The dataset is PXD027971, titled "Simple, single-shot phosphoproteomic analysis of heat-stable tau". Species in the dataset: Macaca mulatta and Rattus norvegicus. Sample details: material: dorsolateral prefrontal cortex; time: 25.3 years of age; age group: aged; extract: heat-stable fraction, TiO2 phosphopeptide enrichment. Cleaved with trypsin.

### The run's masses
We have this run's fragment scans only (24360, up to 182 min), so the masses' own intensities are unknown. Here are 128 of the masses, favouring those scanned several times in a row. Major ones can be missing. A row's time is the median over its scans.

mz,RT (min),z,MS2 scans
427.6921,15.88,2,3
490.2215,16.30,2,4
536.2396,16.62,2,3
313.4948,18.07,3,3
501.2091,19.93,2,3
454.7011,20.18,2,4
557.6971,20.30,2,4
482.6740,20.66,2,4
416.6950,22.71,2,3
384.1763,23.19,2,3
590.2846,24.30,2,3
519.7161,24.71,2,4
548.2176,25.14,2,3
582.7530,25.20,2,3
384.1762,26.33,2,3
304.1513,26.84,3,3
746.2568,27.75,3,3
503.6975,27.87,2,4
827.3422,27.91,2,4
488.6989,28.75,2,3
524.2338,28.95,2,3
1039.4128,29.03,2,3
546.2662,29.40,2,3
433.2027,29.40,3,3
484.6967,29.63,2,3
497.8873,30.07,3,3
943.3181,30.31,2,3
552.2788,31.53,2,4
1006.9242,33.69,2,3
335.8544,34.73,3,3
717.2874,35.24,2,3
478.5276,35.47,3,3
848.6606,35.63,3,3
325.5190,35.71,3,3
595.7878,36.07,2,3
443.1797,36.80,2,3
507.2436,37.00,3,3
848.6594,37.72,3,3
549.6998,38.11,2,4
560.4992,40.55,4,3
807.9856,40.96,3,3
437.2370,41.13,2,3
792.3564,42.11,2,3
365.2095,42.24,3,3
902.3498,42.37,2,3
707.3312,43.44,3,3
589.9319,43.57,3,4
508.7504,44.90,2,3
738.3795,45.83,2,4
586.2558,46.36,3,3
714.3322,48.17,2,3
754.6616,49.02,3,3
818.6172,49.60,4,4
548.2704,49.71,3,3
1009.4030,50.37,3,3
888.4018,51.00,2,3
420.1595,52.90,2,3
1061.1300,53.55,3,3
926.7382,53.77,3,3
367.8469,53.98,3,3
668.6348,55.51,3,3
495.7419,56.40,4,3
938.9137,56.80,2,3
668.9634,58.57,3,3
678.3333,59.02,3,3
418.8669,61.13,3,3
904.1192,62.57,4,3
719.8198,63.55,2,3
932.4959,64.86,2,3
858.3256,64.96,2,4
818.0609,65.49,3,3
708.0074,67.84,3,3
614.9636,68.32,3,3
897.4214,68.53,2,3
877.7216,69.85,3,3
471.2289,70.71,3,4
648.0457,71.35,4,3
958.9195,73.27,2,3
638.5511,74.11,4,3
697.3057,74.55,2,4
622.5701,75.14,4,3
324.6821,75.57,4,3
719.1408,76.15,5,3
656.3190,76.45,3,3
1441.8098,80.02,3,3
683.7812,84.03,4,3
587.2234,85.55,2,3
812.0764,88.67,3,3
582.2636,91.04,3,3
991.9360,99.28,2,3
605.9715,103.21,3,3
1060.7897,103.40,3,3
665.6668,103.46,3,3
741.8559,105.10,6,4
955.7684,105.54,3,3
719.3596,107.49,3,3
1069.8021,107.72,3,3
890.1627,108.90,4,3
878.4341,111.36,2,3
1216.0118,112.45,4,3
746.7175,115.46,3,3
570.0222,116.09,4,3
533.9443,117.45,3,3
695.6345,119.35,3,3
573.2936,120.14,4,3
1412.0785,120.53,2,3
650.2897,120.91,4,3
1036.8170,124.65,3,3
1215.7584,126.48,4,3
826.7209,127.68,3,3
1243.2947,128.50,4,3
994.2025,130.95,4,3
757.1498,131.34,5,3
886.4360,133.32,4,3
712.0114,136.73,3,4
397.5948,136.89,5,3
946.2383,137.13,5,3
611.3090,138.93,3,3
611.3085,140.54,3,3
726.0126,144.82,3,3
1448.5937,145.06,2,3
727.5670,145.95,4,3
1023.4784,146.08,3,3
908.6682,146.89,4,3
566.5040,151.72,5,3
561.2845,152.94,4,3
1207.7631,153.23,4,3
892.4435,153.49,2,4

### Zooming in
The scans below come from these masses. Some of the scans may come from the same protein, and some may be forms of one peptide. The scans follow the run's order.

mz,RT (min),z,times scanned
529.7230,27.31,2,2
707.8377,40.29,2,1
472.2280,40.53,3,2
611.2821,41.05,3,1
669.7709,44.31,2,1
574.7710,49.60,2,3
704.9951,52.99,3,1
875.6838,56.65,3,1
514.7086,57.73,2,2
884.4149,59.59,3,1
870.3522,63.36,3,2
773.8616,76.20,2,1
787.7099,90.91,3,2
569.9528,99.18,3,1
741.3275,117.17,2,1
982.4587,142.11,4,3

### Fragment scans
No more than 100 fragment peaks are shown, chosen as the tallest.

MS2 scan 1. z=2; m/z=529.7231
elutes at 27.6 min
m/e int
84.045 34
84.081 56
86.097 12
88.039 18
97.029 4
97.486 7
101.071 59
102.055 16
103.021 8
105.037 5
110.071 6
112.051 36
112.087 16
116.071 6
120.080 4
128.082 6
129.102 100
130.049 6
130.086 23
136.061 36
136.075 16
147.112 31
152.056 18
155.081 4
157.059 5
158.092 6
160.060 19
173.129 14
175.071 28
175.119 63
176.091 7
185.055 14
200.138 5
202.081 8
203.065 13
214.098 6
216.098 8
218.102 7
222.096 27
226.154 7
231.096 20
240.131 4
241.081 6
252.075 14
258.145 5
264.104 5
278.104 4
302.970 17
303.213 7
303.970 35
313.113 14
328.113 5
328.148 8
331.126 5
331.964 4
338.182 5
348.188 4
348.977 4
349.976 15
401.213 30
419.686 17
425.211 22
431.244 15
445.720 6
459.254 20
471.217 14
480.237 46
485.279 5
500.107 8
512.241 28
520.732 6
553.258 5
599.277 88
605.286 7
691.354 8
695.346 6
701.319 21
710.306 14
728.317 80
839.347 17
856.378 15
Peptide: DSQESSSYR
P(correct): 99%
Protein: LIM and SH3 domain protein 1 (LASP1, F7CPT5)
Assigned peaks: 84.045 is imm(E-H2O) | 88.039 is a1 | 101.071 is imm(Q) | 102.055 is imm(E) | 112.087 is imm(R-NH3) | 136.075 is imm(Y) | 158.092 is y1-NH3 | 175.071 is a2 | 175.119 is y1 | 185.055 is b2-H2O | 203.065 is b2 | 313.113 is b3-H2O | 331.126 is b3 | 338.182 is y2 | 419.686 is y7-H2O++ | 425.211 is y3 | 512.241 is y4 | 599.277 is y5 | 710.306 is y6-H2O | 728.317 is y6 | 839.347 is y7-NH3 | 856.378 is y7

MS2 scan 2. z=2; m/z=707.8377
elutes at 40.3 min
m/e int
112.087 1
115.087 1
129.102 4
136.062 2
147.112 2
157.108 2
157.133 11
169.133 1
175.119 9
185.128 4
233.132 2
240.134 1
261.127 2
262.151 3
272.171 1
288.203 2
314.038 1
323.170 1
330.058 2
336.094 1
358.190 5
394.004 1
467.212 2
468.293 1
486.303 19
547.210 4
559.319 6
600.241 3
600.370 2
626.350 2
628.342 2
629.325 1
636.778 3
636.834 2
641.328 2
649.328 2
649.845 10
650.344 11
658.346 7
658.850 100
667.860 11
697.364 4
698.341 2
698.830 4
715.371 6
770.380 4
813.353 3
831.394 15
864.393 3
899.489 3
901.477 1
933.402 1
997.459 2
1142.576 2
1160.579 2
Peptide: RSATSTSAS[+79.9663]PTLR
P(correct): 80%
Not ruled out: RSATSTS[+79.9663]ASPTLR (5%)
Same sequence; the site is what is uncertain.
Protein: Auxilin (DNAJC6, A0A5F7ZAU4)
Assigned peaks for the first candidate: 112.087 is imm(R-NH3) | 157.108 is y1-H2O | 175.119 is y1 | 288.203 is y2 | 336.094 is internal-AS[+79.9663]P | 468.293 is y4-H2O | 486.303 is y4 | 626.350 is y6-H3PO4 | 658.850 is p-H3PO4++ | 698.830 is p-H2O++ | 831.394 is b9-H3PO4 | 901.477 is y9-H3PO4 | 1142.576 is b12-H3PO4 | 1160.579 is y12-H3PO4

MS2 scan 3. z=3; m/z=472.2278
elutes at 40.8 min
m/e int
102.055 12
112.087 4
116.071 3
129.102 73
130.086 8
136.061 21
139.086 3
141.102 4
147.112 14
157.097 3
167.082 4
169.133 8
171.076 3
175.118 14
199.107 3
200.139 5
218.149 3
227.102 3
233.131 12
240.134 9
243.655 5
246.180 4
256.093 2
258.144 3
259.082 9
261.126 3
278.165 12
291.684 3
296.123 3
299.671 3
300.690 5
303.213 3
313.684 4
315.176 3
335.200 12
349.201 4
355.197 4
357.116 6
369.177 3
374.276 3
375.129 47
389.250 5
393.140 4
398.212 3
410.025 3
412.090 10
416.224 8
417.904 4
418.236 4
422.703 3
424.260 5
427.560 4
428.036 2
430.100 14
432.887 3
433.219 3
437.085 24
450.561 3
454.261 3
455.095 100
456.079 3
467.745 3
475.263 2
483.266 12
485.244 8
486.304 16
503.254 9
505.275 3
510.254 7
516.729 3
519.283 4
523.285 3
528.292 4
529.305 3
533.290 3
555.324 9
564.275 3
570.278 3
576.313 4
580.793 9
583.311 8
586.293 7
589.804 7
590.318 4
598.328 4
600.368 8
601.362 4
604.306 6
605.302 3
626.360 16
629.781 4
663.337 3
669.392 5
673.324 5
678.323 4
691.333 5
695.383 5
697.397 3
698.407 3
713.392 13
Peptide: RSATSTSAS[+79.9663]PTLR
P(correct): 99%
Protein: Auxilin (DNAJC6, A0A5F7ZAU4)
Assigned peaks: 112.087 is imm(R-NH3) | 175.118 is y1 | 243.655 is y4++ | 278.165 is y5-H3PO4++ | 313.684 is y6-H3PO4++ | 315.176 is b3 | 389.250 is y3 | 398.212 is b4-H2O | 416.224 is b4 | 475.263 is a5 | 485.244 is b5-H2O | 486.304 is y4 | 503.254 is b5 | 555.324 is y5-H3PO4 | 576.313 is a6 | 580.793 is y12-H3PO4++ | 586.293 is b6-H2O | 604.306 is b6 | 626.360 is y6-H3PO4 | 629.781 is y12++ | 663.337 is a7 | 673.324 is b7-H2O | 691.333 is b7 | 713.392 is y7-H3PO4

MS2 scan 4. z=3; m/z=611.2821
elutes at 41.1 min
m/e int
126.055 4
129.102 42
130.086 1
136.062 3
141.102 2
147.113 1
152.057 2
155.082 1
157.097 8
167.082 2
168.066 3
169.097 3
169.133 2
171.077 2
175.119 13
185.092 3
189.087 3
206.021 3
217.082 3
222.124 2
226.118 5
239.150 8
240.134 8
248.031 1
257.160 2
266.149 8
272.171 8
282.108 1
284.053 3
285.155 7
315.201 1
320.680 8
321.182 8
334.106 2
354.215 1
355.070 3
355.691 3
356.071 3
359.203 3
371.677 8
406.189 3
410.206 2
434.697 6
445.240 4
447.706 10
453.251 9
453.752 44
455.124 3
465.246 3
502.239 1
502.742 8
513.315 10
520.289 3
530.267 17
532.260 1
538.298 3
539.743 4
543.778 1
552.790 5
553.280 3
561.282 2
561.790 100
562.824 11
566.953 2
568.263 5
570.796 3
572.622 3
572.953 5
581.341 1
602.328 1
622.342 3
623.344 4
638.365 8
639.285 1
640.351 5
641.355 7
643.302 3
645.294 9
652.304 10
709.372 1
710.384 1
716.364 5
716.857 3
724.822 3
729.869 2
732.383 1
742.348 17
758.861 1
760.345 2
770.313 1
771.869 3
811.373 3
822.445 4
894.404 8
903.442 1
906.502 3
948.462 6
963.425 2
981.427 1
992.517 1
Peptide: GVQKPAGPSTS[+79.9663]PDGNSPR
P(correct): 90%
Not ruled out: GVQKPAGPST[+79.9663]SPDGNSPR (5%)
Same sequence; the site is what is uncertain.
Protein: Inactive tyrosine-protein kinase PRAG1 (PRAG1, F7HNW3)
Assigned peaks for the first candidate: 129.102 is a2 | 157.097 is b2 | 175.119 is y1 | 226.118 is internal-PAG | 257.160 is a3 | 272.171 is y2 | 285.155 is b3 | 354.215 is internal-QKP | 359.203 is y3 | 371.677 is y7++ | 406.189 is y8-H3PO4++ | 410.206 is internal-PAGPS | 530.267 is y5 | 581.341 is b6 | 638.365 is b7 | 645.294 is y6 | 742.348 is y7 | 811.373 is y8-H3PO4 | 822.445 is b9 | 992.517 is b11-H3PO4

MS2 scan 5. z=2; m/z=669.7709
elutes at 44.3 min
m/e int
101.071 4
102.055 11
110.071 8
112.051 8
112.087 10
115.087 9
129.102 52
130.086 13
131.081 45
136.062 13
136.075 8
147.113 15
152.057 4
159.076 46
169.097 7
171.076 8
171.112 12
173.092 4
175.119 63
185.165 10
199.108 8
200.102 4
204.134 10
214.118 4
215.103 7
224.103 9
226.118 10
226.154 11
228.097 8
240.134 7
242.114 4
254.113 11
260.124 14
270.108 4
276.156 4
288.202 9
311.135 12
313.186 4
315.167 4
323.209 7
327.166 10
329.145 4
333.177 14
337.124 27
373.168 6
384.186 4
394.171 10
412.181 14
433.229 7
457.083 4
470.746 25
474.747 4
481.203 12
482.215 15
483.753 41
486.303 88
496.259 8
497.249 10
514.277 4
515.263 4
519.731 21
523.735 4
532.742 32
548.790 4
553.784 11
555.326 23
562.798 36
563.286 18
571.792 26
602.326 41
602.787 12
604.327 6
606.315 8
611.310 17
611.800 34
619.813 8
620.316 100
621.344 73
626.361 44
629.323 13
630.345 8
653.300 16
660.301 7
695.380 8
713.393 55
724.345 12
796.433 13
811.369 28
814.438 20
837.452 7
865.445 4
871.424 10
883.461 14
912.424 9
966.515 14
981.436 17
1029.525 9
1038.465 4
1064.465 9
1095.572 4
Peptide: SATS[+79.9663]TSAS[+79.9663]PTLR
P(correct): 98%
Protein: Auxilin (DNAJC6, A0A5F7ZAU4)
Assigned peaks: 112.087 is imm(R-NH3) | 131.081 is a2 | 159.076 is b2 | 175.119 is y1 | 242.114 is b3-H2O | 260.124 is b3 | 288.202 is y2 | 329.145 is b4-H3PO4 | 486.303 is y4 | 555.326 is y5-H3PO4 | 626.361 is y6-H3PO4 | 653.300 is y5 | 713.393 is y7-H3PO4 | 724.345 is y6 | 811.369 is y7 | 814.438 is y8-H3PO4 | 912.424 is y8 | 981.436 is y9-H3PO4

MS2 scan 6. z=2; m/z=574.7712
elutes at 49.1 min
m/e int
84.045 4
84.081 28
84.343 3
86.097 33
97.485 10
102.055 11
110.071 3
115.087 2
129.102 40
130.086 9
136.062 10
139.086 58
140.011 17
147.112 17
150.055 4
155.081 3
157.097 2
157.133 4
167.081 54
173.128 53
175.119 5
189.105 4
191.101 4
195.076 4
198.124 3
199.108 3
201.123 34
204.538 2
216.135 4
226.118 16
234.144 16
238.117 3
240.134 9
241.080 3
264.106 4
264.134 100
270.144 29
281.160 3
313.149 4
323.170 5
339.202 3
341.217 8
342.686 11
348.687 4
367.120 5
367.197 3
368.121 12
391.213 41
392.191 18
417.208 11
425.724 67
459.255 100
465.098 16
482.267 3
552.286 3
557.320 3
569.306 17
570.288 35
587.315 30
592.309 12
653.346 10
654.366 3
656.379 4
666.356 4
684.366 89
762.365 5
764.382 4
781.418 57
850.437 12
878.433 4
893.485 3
Peptide: SLS[+79.9663]PPQPQSK
P(correct): 99%
Protein: BAR/IMD domain-containing adapter protein 2 (EGK_09078, G7NH84)
Assigned peaks: 84.045 is imm(Q-NH3) | 84.081 is imm(K-NH3) | 86.097 is imm(L/I) | 129.102 is y1-H2O | 130.086 is y1-NH3 | 147.112 is y1 | 173.128 is a2 | 198.124 is internal-PQ-CO | 201.123 is b2 | 216.135 is y2-H2O | 226.118 is internal-PQ | 234.144 is y2 | 270.144 is b3-H3PO4 | 313.149 is internal-PQS | 323.170 is internal-PPQ | 342.686 is y6++ | 367.197 is b4-H3PO4 | 368.121 is b3 | 391.213 is y7++ | 425.724 is y8-H3PO4++ | 459.255 is y4 | 482.267 is y9-H3PO4++ | 569.306 is y5-H2O | 570.288 is y5-NH3 | 587.315 is y5 | 592.309 is b6-H3PO4 | 666.356 is y6-H2O | 684.366 is y6 | 781.418 is y7 | 850.437 is y8-H3PO4

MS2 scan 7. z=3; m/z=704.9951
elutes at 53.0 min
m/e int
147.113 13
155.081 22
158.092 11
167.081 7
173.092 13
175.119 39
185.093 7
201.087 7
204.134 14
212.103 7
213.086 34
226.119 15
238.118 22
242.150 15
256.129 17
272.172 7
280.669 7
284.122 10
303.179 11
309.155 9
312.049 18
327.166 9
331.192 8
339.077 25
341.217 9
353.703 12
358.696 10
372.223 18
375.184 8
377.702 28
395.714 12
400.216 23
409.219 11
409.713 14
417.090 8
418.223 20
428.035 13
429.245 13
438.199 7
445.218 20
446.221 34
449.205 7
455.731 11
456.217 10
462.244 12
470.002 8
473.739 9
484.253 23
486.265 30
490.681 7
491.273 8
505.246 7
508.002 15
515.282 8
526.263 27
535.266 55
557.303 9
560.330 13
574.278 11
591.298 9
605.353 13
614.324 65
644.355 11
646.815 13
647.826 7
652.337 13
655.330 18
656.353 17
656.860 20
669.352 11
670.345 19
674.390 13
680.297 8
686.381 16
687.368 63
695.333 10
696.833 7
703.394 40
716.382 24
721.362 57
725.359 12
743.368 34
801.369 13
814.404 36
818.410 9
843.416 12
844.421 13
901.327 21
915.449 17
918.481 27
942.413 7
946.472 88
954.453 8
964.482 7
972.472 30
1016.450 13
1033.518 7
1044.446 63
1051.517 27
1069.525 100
Peptide: [+42.0106]-STPRPAS[+79.9663]PQPGTAEGAGGPAGK
P(correct): 99%
Protein: LBH domain containing 2 (LBHD2, A0A1D5QZI1)
Assigned peaks: 147.113 is y1 | 155.081 is internal-PG | 173.092 is internal-TA | 201.087 is internal-AE | 204.134 is y2 | 212.103 is internal-GGP | 213.086 is b2-H2O | 226.119 is internal-PQ | 238.118 is internal-PGT-H2O | 256.129 is internal-PGT | 327.166 is internal-PGTA | 372.223 is y4 | 409.713 is b8-H3PO4++ | 429.245 is y5 | 473.739 is b9-H3PO4++ | 484.253 is b4 | 486.265 is y6 | 526.263 is y13-H2O++ | 535.266 is y13++ | 557.303 is y7 | 614.324 is y8 | 647.826 is y15++ | 652.337 is b6 | 721.362 is b7-H3PO4 | 725.359 is y9-H2O | 743.368 is y9 | 814.404 is y10 | 818.410 is b8-H3PO4 | 844.421 is y19-H3PO4++ | 915.449 is y11 | 946.472 is b9-H3PO4 | 954.453 is y12-H2O | 972.472 is y12 | 1016.450 is a9 | 1044.446 is b9 | 1051.517 is y13-H2O | 1069.525 is y13

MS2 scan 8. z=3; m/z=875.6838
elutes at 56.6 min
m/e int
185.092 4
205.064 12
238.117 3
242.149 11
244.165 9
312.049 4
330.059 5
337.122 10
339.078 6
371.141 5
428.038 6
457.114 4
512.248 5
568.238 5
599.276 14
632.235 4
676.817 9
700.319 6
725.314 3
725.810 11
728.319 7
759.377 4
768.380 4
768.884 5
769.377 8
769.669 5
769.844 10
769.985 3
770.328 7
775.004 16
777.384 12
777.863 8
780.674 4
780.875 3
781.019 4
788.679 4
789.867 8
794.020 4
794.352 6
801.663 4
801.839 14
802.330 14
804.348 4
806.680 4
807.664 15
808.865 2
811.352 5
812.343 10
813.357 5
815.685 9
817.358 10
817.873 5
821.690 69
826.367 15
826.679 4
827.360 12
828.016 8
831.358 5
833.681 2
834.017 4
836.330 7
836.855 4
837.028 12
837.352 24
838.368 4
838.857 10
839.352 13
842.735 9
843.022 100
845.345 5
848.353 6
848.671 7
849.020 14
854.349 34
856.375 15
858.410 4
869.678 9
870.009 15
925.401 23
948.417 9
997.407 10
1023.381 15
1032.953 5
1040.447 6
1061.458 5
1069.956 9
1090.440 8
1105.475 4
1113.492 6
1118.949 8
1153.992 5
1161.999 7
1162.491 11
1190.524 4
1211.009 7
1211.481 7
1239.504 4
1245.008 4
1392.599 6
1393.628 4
Compared with scan 1, this peptide measures about 1566.60 Da heavier. Shared peaks include that scan's y4, y5, y6 and y7.
Peptide: M[+15.9949]GPSGGEGMEPERRDS[+79.9663]QESSSYR
P(correct): 98%
Protein: LIM and SH3 domain protein 1 (LASP1, F7CPT5)
Assigned peaks: 185.092 is internal-PS | 205.064 is b2 | 238.117 is b3-CH4SO | 371.141 is b4-H2O | 512.248 is y4 | 568.238 is b7-CH4SO | 599.276 is y5 | 632.235 is b7 | 676.817 is y11-H3PO4++ | 725.810 is y11++ | 728.319 is y6 | 789.867 is y13-H3PO4++ | 801.839 is b15++ | 807.664 is y21+++ | 838.368 is y7-H2O | 838.857 is y13++ | 839.352 is y7-NH3 | 843.022 is p-H3PO4+++ | 854.349 is p-CH4SO+++ | 856.375 is y7 | 869.678 is p-H2O+++ | 870.009 is p-NH3+++ | 925.401 is y8-H3PO4 | 948.417 is y16-H3PO4++ | 997.407 is y16++ | 1023.381 is y8 | 1069.956 is y19-H3PO4++ | 1090.440 is y18++ | 1113.492 is y20-H3PO4++ | 1118.949 is y19++ | 1161.999 is y21-H3PO4++ | 1162.491 is y21-H3PO4++ iso1 | 1190.524 is y22-H3PO4++ | 1211.009 is y21++ | 1239.504 is y22++

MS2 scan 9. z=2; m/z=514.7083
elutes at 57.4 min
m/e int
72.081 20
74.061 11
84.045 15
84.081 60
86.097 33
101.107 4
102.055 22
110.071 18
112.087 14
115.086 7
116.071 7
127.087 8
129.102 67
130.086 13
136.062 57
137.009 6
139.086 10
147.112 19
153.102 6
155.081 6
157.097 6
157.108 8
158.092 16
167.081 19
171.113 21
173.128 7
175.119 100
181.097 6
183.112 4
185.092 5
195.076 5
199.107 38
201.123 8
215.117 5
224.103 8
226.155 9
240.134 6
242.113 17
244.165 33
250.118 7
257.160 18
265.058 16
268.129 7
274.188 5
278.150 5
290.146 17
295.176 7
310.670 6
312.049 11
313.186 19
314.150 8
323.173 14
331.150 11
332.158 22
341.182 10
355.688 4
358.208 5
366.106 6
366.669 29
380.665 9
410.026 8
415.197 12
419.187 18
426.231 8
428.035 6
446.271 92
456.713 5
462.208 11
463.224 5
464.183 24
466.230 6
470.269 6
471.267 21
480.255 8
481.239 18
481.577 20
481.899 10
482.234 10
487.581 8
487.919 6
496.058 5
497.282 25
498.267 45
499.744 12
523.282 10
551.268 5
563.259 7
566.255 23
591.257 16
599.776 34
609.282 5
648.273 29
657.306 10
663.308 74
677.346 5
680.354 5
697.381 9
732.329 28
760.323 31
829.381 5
Peptide: TPS[+79.9663]PFEDR
P(correct): 99%
Protein: Leucine-rich repeat-containing protein 7 (LRRC7, F6T533)
Assigned peaks: 74.061 is a1 | 84.045 is imm(E-H2O) | 102.055 is imm(E) | 112.087 is imm(R-NH3) | 157.108 is y1-H2O | 158.092 is y1-NH3 | 171.113 is a2 | 175.119 is y1 | 181.097 is b2-H2O | 199.107 is b2 | 268.129 is b3-H3PO4 | 290.146 is y2 | 332.158 is y5++ | 366.106 is b3 | 366.669 is y6-H3PO4++ | 415.197 is y7-H3PO4++ | 419.187 is y3 | 464.183 is y7++ | 566.255 is y4 | 663.308 is y5 | 732.329 is y6-H3PO4 | 829.381 is y7-H3PO4

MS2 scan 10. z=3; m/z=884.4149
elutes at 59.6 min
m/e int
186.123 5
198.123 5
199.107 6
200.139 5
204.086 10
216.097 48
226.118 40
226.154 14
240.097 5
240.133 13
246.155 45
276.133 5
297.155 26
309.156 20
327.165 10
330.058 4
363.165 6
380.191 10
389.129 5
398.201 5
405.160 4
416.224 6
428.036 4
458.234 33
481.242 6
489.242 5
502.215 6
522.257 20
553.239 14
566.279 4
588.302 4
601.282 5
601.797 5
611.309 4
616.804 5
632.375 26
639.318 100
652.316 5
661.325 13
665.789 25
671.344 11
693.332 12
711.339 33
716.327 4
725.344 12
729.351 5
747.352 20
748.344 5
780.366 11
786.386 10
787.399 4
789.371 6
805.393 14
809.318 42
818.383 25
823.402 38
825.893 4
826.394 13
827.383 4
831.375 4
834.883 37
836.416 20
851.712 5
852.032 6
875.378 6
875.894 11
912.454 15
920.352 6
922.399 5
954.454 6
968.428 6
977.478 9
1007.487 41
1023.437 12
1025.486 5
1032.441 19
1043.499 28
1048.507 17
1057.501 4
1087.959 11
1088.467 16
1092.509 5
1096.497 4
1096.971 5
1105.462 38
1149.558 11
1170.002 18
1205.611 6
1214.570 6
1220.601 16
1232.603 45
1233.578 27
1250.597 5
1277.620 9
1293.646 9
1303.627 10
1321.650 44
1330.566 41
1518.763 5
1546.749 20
Peptide: VRGGGPDPSPGATATPGAPAQPSS[+79.9663]PDAR
P(correct): 80%
Not ruled out: VRGGGPDPSPGATATPGAPAQPS[+79.9663]SPDAR (10%)
Same sequence; the site is what is uncertain.
Protein: Zinc finger and BTB domain-containing protein 7A (ZBTB7A, A0A5F7ZTU9)
Assigned peaks for the first candidate: 198.123 is internal-QP-CO | 199.107 is internal-TP | 226.118 is internal-QP | 240.133 is internal-APA | 246.155 is y2 | 297.155 is internal-PAQ | 327.165 is internal-PGAT | 398.201 is internal-PGATA | 405.160 is y7++ | 458.234 is y4 | 481.242 is internal-PAQPS | 489.242 is b11++ | 553.239 is y10++ | 566.279 is b13-H2O++ | 601.797 is b14-H2O++ | 616.804 is y13-H3PO4++ | 639.318 is b7 | 652.316 is b15-H2O++ | 661.325 is b15++ | 665.789 is y13++ | 711.339 is y7-H3PO4 | 729.351 is b17-H2O++ | 805.393 is b9-H2O | 809.318 is y7 | 823.402 is b9 | 920.352 is y8-NH3 | 977.478 is b11 | 1007.487 is y10-H3PO4 | 1048.507 is b12 | 1092.509 is y24-H3PO4++ | 1105.462 is y10 | 1149.558 is b13 | 1170.002 is y25++ | 1220.601 is b14 | 1232.603 is y13-H3PO4 | 1293.646 is a15 | 1303.627 is b15-H2O | 1321.650 is b15 | 1330.566 is y13 | 1518.763 is a18 | 1546.749 is b18

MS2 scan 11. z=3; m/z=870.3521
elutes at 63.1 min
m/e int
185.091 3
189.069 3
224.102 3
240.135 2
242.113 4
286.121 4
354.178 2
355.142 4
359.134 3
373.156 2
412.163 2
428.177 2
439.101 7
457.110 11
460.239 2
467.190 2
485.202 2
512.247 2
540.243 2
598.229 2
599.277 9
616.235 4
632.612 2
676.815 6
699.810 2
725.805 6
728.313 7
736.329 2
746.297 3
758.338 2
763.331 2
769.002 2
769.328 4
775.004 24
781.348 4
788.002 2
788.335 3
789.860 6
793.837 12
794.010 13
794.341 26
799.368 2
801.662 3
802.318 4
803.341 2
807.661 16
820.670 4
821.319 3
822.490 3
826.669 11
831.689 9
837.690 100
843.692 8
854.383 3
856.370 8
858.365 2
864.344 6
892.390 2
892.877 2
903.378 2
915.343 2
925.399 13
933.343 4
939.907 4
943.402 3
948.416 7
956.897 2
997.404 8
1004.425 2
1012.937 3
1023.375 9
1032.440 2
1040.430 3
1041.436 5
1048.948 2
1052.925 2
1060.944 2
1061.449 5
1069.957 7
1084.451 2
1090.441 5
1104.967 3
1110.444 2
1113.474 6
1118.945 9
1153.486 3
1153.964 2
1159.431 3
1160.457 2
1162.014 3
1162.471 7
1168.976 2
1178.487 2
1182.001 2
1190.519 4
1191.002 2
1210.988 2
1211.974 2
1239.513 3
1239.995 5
Against scan 8, the neutral mass is about 16.00 Da lighter. Recurring here: scan 8's y8, y11++, y16++, y18++, y19++, y21++, y21+++ and y22++. Shifted by that mass, divided by the ion's charge: scan 8's b2 to 189.069, b7 to 616.235, b15++ to 793.837.
Peptide: MGPSGGEGMEPERRDS[+79.9663]QESSSYR
P(correct): 99%
Protein: LIM and SH3 domain protein 1 (LASP1, F7CPT5)
Assigned peaks: 185.091 is internal-PS | 189.069 is b2 | 224.102 is internal-GPS-H2O | 242.113 is internal-GPS | 286.121 is b3 | 355.142 is b4-H2O | 373.156 is b4 | 412.163 is b5-H2O | 428.177 is internal-PSGGE | 485.202 is internal-PSGGEG | 512.247 is y4 | 598.229 is b7-H2O | 599.277 is y5 | 616.235 is b7 | 676.815 is y11-H3PO4++ | 725.805 is y11++ | 728.313 is y6 | 736.329 is b14++ | 789.860 is y13-H3PO4++ | 793.837 is b15++ | 807.661 is y21+++ | 826.669 is y22+++ | 837.690 is p-H3PO4+++ | 854.383 is y14-H3PO4++ | 856.370 is y7 | 864.344 is p-H2O+++ | 892.390 is b17-H3PO4++ | 903.378 is y14++ | 915.343 is b10-H2O | 925.399 is y8-H3PO4 | 933.343 is b10 | 948.416 is y16-H3PO4++ | 956.897 is b18-H3PO4++ | 997.404 is y16++ | 1012.937 is y17-H3PO4++ | 1023.375 is y8 | 1040.430 is y9-H3PO4 | 1041.436 is y18-H3PO4++ | 1052.925 is y17-H2O++ | 1069.957 is y19-H3PO4++ | 1090.441 is y18++ | 1110.444 is y19-NH3++ | 1113.474 is y20-H3PO4++ | 1118.945 is y19++ | 1153.964 is y20-NH3++ | 1159.431 is b12 | 1162.014 is y21-H3PO4++ | 1162.471 is y20++ | 1168.976 is b22-H3PO4++ | 1190.519 is y22-H3PO4++ | 1210.988 is y21++ | 1239.513 is y22++

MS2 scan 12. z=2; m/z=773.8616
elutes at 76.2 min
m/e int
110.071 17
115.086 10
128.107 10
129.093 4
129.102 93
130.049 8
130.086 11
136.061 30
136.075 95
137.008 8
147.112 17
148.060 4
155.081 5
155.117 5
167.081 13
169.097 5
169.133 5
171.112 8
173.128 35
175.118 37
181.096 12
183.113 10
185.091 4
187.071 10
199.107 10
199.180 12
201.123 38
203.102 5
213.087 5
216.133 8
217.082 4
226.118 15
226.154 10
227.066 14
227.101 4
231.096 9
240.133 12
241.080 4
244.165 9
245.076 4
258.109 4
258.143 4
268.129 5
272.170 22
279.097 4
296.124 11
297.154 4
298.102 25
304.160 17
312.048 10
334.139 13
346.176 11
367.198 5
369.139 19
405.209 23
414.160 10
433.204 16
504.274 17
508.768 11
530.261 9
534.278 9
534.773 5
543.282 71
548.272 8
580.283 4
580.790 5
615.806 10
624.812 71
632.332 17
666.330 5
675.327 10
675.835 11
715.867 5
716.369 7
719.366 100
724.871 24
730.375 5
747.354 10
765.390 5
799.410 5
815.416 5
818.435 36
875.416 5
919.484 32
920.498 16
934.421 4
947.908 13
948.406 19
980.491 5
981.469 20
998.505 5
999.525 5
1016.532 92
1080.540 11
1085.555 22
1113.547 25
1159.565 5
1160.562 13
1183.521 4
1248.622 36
Peptide: VTYS[+79.9663]PTVSQVTER
P(correct): 99%
Protein: Ankyrin-1 (ANK1, A0A5F7ZG76)
Assigned peaks: 136.075 is imm(Y) | 171.112 is internal-PT-CO | 173.128 is a2 | 175.118 is y1 | 181.096 is internal-PT-H2O | 183.113 is b2-H2O | 199.107 is internal-PT | 201.123 is b2 | 203.102 is internal-TE-CO | 213.087 is internal-TE-H2O | 231.096 is internal-TE | 304.160 is y2 | 346.176 is b3-H2O | 405.209 is y3 | 433.204 is b4-H3PO4 | 504.274 is y4 | 508.768 is y9++ | 530.261 is b5-H3PO4 | 543.282 is y10-H3PO4++ | 624.812 is y11-H3PO4++ | 632.332 is y5 | 675.327 is y12-H3PO4++ | 719.366 is y6 | 724.871 is p-H3PO4++ | 730.375 is b7-H3PO4 | 818.435 is y7 | 919.484 is y8 | 1016.532 is y9 | 1085.555 is y10-H3PO4 | 1183.521 is y10 | 1248.622 is y11-H3PO4

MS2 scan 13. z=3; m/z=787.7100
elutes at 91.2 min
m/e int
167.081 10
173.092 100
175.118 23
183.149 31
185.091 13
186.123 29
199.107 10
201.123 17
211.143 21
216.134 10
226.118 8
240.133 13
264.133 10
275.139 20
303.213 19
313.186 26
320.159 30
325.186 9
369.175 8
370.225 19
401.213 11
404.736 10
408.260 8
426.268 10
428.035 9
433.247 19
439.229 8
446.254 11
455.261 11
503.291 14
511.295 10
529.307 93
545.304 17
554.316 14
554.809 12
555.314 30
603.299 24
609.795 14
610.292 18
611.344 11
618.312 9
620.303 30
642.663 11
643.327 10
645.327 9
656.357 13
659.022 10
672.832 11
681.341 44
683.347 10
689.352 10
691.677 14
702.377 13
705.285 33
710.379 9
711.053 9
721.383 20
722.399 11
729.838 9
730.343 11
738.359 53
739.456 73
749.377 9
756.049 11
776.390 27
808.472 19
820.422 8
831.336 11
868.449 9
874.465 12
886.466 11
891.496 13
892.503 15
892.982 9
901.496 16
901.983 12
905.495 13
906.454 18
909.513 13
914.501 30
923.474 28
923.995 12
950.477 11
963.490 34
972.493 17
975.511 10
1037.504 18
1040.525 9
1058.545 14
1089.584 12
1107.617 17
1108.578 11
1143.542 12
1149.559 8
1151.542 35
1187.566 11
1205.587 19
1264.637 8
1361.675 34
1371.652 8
Peptide: TAFPSKLETT[+79.9663]PTTS[+79.9663]PLPERK
P(correct): 98%
Protein: Leucine-rich repeat-containing protein 7 (LRRC7, F6T533)
Assigned peaks: 173.092 is b2 | 303.213 is y2 | 313.186 is y5-NH3++ | 320.159 is b3 | 370.225 is y6++ | 404.736 is y7-H3PO4++ | 426.268 is internal-PSKL | 455.261 is y8-H3PO4++ | 511.295 is y4-H2O | 529.307 is y4 | 554.316 is y10-H3PO4++ | 555.314 is internal-PSKLE | 603.299 is y10++ | 656.357 is internal-PSKLET | 730.343 is y18+++ | 808.472 is y7-H3PO4 | 874.465 is b8 | 909.513 is y8-H3PO4 | 972.493 is y17-H3PO4++ | 975.511 is b9 | 1058.545 is b10-H3PO4 | 1107.617 is y10-H3PO4 | 1205.587 is y10

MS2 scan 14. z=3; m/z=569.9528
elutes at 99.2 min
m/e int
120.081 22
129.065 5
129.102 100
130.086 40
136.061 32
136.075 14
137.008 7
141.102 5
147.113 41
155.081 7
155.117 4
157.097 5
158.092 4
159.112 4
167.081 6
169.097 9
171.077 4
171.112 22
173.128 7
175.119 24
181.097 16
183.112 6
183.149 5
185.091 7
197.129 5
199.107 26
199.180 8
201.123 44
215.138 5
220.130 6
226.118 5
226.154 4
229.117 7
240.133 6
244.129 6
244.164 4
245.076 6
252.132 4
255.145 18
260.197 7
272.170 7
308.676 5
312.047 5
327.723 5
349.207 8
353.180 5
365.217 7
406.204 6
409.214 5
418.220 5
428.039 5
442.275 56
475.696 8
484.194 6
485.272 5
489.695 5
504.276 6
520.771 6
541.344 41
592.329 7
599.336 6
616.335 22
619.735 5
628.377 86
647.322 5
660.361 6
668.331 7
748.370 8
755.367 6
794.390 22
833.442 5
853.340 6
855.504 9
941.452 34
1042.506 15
Peptide: S[+79.9663]NSKDIQNLSVGLPR
P(correct): 65%
Not ruled out: SNS[+79.9663]KDIQNLSVGLPR (30%)
Same sequence; the site is what is uncertain.
Protein: Cyclin dependent kinase like 5 (CDKL5, A0A1D5QHX9)
Assigned peaks for the first candidate: 158.092 is y1-NH3 | 175.119 is y1 | 226.118 is internal-SVG-H2O | 244.129 is internal-SVG | 255.145 is y2-NH3 | 272.170 is y2 | 442.275 is y4 | 484.194 is b8++ | 485.272 is internal-KDIQ | 541.344 is y5 | 628.377 is y6 | 755.367 is b7-H3PO4 | 853.340 is b7 | 855.504 is y8

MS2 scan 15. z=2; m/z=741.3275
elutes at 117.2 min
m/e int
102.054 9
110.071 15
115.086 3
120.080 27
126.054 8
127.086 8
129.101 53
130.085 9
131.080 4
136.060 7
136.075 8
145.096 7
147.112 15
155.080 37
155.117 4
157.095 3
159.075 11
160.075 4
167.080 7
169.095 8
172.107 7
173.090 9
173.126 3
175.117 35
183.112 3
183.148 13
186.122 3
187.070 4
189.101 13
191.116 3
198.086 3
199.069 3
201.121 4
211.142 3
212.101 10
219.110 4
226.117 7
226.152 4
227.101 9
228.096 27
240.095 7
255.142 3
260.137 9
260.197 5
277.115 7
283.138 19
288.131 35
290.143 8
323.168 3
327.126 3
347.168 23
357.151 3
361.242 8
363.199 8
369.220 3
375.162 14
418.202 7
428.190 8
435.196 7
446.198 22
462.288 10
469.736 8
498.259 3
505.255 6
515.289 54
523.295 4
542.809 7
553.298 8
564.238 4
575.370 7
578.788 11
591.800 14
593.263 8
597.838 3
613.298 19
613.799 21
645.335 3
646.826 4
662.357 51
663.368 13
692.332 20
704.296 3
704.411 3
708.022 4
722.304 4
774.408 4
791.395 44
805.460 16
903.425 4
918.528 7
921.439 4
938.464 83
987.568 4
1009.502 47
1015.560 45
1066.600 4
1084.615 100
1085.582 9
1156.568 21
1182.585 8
Peptide: SAS[+79.9663]FAFEFPKDR
P(correct): 99%
Protein: Inactive tyrosine-protein kinase PRAG1 (PRAG1, F7HNW3)
Assigned peaks: 102.054 is imm(E) | 120.080 is imm(F) | 131.080 is a2 | 159.075 is b2 | 175.117 is y1 | 191.116 is internal-FA-CO | 219.110 is internal-FA | 226.152 is internal-PK | 228.096 is b3-H3PO4 | 277.115 is internal-FE | 290.143 is y2 | 375.162 is b4-H3PO4 | 446.198 is b5-H3PO4 | 469.736 is y7++ | 498.259 is y4-NH3 | 505.255 is y8++ | 515.289 is y4 | 578.788 is y9++ | 593.263 is b6-H3PO4 | 613.298 is y10-H3PO4++ | 613.799 is y10-H3PO4++ iso1 | 645.335 is y5-NH3 | 662.357 is y5 | 692.332 is p-H3PO4++ | 722.304 is b7-H3PO4 | 791.395 is y6 | 921.439 is y7-NH3 | 938.464 is y7 | 1009.502 is y8 | 1156.568 is y9

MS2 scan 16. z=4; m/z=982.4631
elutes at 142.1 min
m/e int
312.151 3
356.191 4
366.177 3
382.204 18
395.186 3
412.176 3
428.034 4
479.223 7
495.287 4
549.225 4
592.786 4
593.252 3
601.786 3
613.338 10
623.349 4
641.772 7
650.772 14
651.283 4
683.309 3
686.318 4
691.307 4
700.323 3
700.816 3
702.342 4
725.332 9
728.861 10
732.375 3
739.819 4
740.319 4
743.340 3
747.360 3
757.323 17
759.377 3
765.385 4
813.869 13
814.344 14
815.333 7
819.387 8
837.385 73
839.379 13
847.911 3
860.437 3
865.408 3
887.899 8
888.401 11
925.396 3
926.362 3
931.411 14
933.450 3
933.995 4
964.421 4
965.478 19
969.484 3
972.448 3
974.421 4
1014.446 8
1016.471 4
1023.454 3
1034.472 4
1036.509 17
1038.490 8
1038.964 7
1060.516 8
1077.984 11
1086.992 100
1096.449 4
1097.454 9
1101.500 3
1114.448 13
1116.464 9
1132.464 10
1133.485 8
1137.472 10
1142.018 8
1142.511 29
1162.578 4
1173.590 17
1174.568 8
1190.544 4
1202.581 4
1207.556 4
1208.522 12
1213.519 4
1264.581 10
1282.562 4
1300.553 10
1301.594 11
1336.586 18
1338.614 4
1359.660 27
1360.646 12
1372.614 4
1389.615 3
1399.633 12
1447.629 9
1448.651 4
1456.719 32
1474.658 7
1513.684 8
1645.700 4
Peptide: SPS[+79.9663]PTVHASSTPAVNIQPDVSGGWDWHAKPGGFGMGSK
P(correct): 50%
Not ruled out: S[+79.9663]PSPTVHASSTPAVNIQPDVSGGWDWHAKPGGFGMGSK (15%); SPSPTVHAS[+79.9663]STPAVNIQPDVSGGWDWHAKPGGFGMGSK (10%); SPSPT[+79.9663]VHASSTPAVNIQPDVSGGWDWHAKPGGFGMGSK (10%); something else (15%)
Same sequence; the site is what is uncertain.
Protein: Auxilin (DNAJC6, A0A5F7ZAU4)
Assigned peaks for the first candidate: 312.151 is internal-PDV | 356.191 is internal-NIQ | 382.204 is internal-PAVN | 479.223 is y5 | 495.287 is internal-PAVNI | 601.786 is b13-H3PO4++ | 623.349 is internal-PAVNIQ | 641.772 is b13-H2O++ | 650.772 is b13++ | 683.309 is y7 | 691.307 is b14-H2O++ | 700.323 is b14++ | 740.319 is y8 | 757.323 is b15++ | 759.377 is b8-H3PO4 | 813.869 is b16++ | 819.387 is y9-H2O | 837.385 is y9 | 887.899 is y17++ | 888.401 is y17++ iso1 | 926.362 is b9-H2O | 931.411 is y18++ | 933.450 is b10-H3PO4 | 964.421 is b27+++ | 965.478 is y10 | 972.448 is y19-NH3++ | 1034.472 is b11-H3PO4 | 1036.509 is y11 | 1038.490 is y20++ | 1077.984 is y21-H2O++ | 1086.992 is y21++ | 1114.448 is b11-H2O | 1132.464 is b11 | 1142.018 is y22-H2O++ | 1142.511 is y22-NH3++ | 1173.590 is y12 | 1202.581 is b13-H3PO4 | 1207.556 is y23++ | 1264.581 is y24++ | 1282.562 is b13-H2O | 1300.553 is b13 | 1359.660 is y13 | 1399.633 is b14 | 1474.658 is y14 | 1513.684 is b15

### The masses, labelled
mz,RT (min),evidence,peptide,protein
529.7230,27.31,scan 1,DSQESSSYR,LASP1
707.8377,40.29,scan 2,RSATSTSAS[+79.9663]PTLR (site uncertain),DNAJC6
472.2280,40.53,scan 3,RSATSTSAS[+79.9663]PTLR,DNAJC6
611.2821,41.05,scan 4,GVQKPAGPSTS[+79.9663]PDGNSPR (site uncertain),PRAG1
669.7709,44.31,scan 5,SATS[+79.9663]TSAS[+79.9663]PTLR,DNAJC6
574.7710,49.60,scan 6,SLS[+79.9663]PPQPQSK,BAR/IMD domain-containing adapter protein 2 (G7NH84)
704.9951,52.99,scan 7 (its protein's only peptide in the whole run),[+42.0106]-STPRPAS[+79.9663]PQPGTAEGAGGPAGK,LBHD2 (rests on one peptide)
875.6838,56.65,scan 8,M[+15.9949]GPSGGEGMEPERRDS[+79.9663]QESSSYR,LASP1
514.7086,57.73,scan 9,TPS[+79.9663]PFEDR,LRRC7
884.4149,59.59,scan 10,VRGGGPDPSPGATATPGAPAQPSS[+79.9663]PDAR (site uncertain),ZBTB7A
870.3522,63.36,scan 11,MGPSGGEGMEPERRDS[+79.9663]QESSSYR,LASP1
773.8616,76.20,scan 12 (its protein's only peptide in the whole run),VTYS[+79.9663]PTVSQVTER,ANK1 (rests on one peptide)
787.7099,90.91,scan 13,TAFPSKLETT[+79.9663]PTTS[+79.9663]PLPERK,LRRC7
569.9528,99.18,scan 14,S[+79.9663]NSKDIQNLSVGLPR (site uncertain),CDKL5
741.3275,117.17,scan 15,SAS[+79.9663]FAFEFPKDR,PRAG1
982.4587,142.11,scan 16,SPS[+79.9663]PTVHASSTPAVNIQPDVSGGWDWHAKPGGFGMGSK (site uncertain),DNAJC6

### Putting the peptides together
- Scans 1, 8 and 11: 2 peptides of LIM and SH3 domain protein 1 (LASP1, F7CPT5). These scans cover residues 131-153 of its 261 residues.
- Scans 2, 3, 5 and 16: 3 peptides of Auxilin (DNAJC6, A0A5F7ZAU4). These scans cover residues 619-631 and 673-710 of its 970 residues.
- Scans 4 and 15: 2 peptides of Inactive tyrosine-protein kinase PRAG1 (PRAG1, F7HNW3). These scans cover residues 138-155 and 698-709 of its 1402 residues.
- Scans 9 and 13: 2 peptides of Leucine-rich repeat-containing protein 7 (LRRC7, F6T533). These scans cover residues 848-875 of its 1537 residues.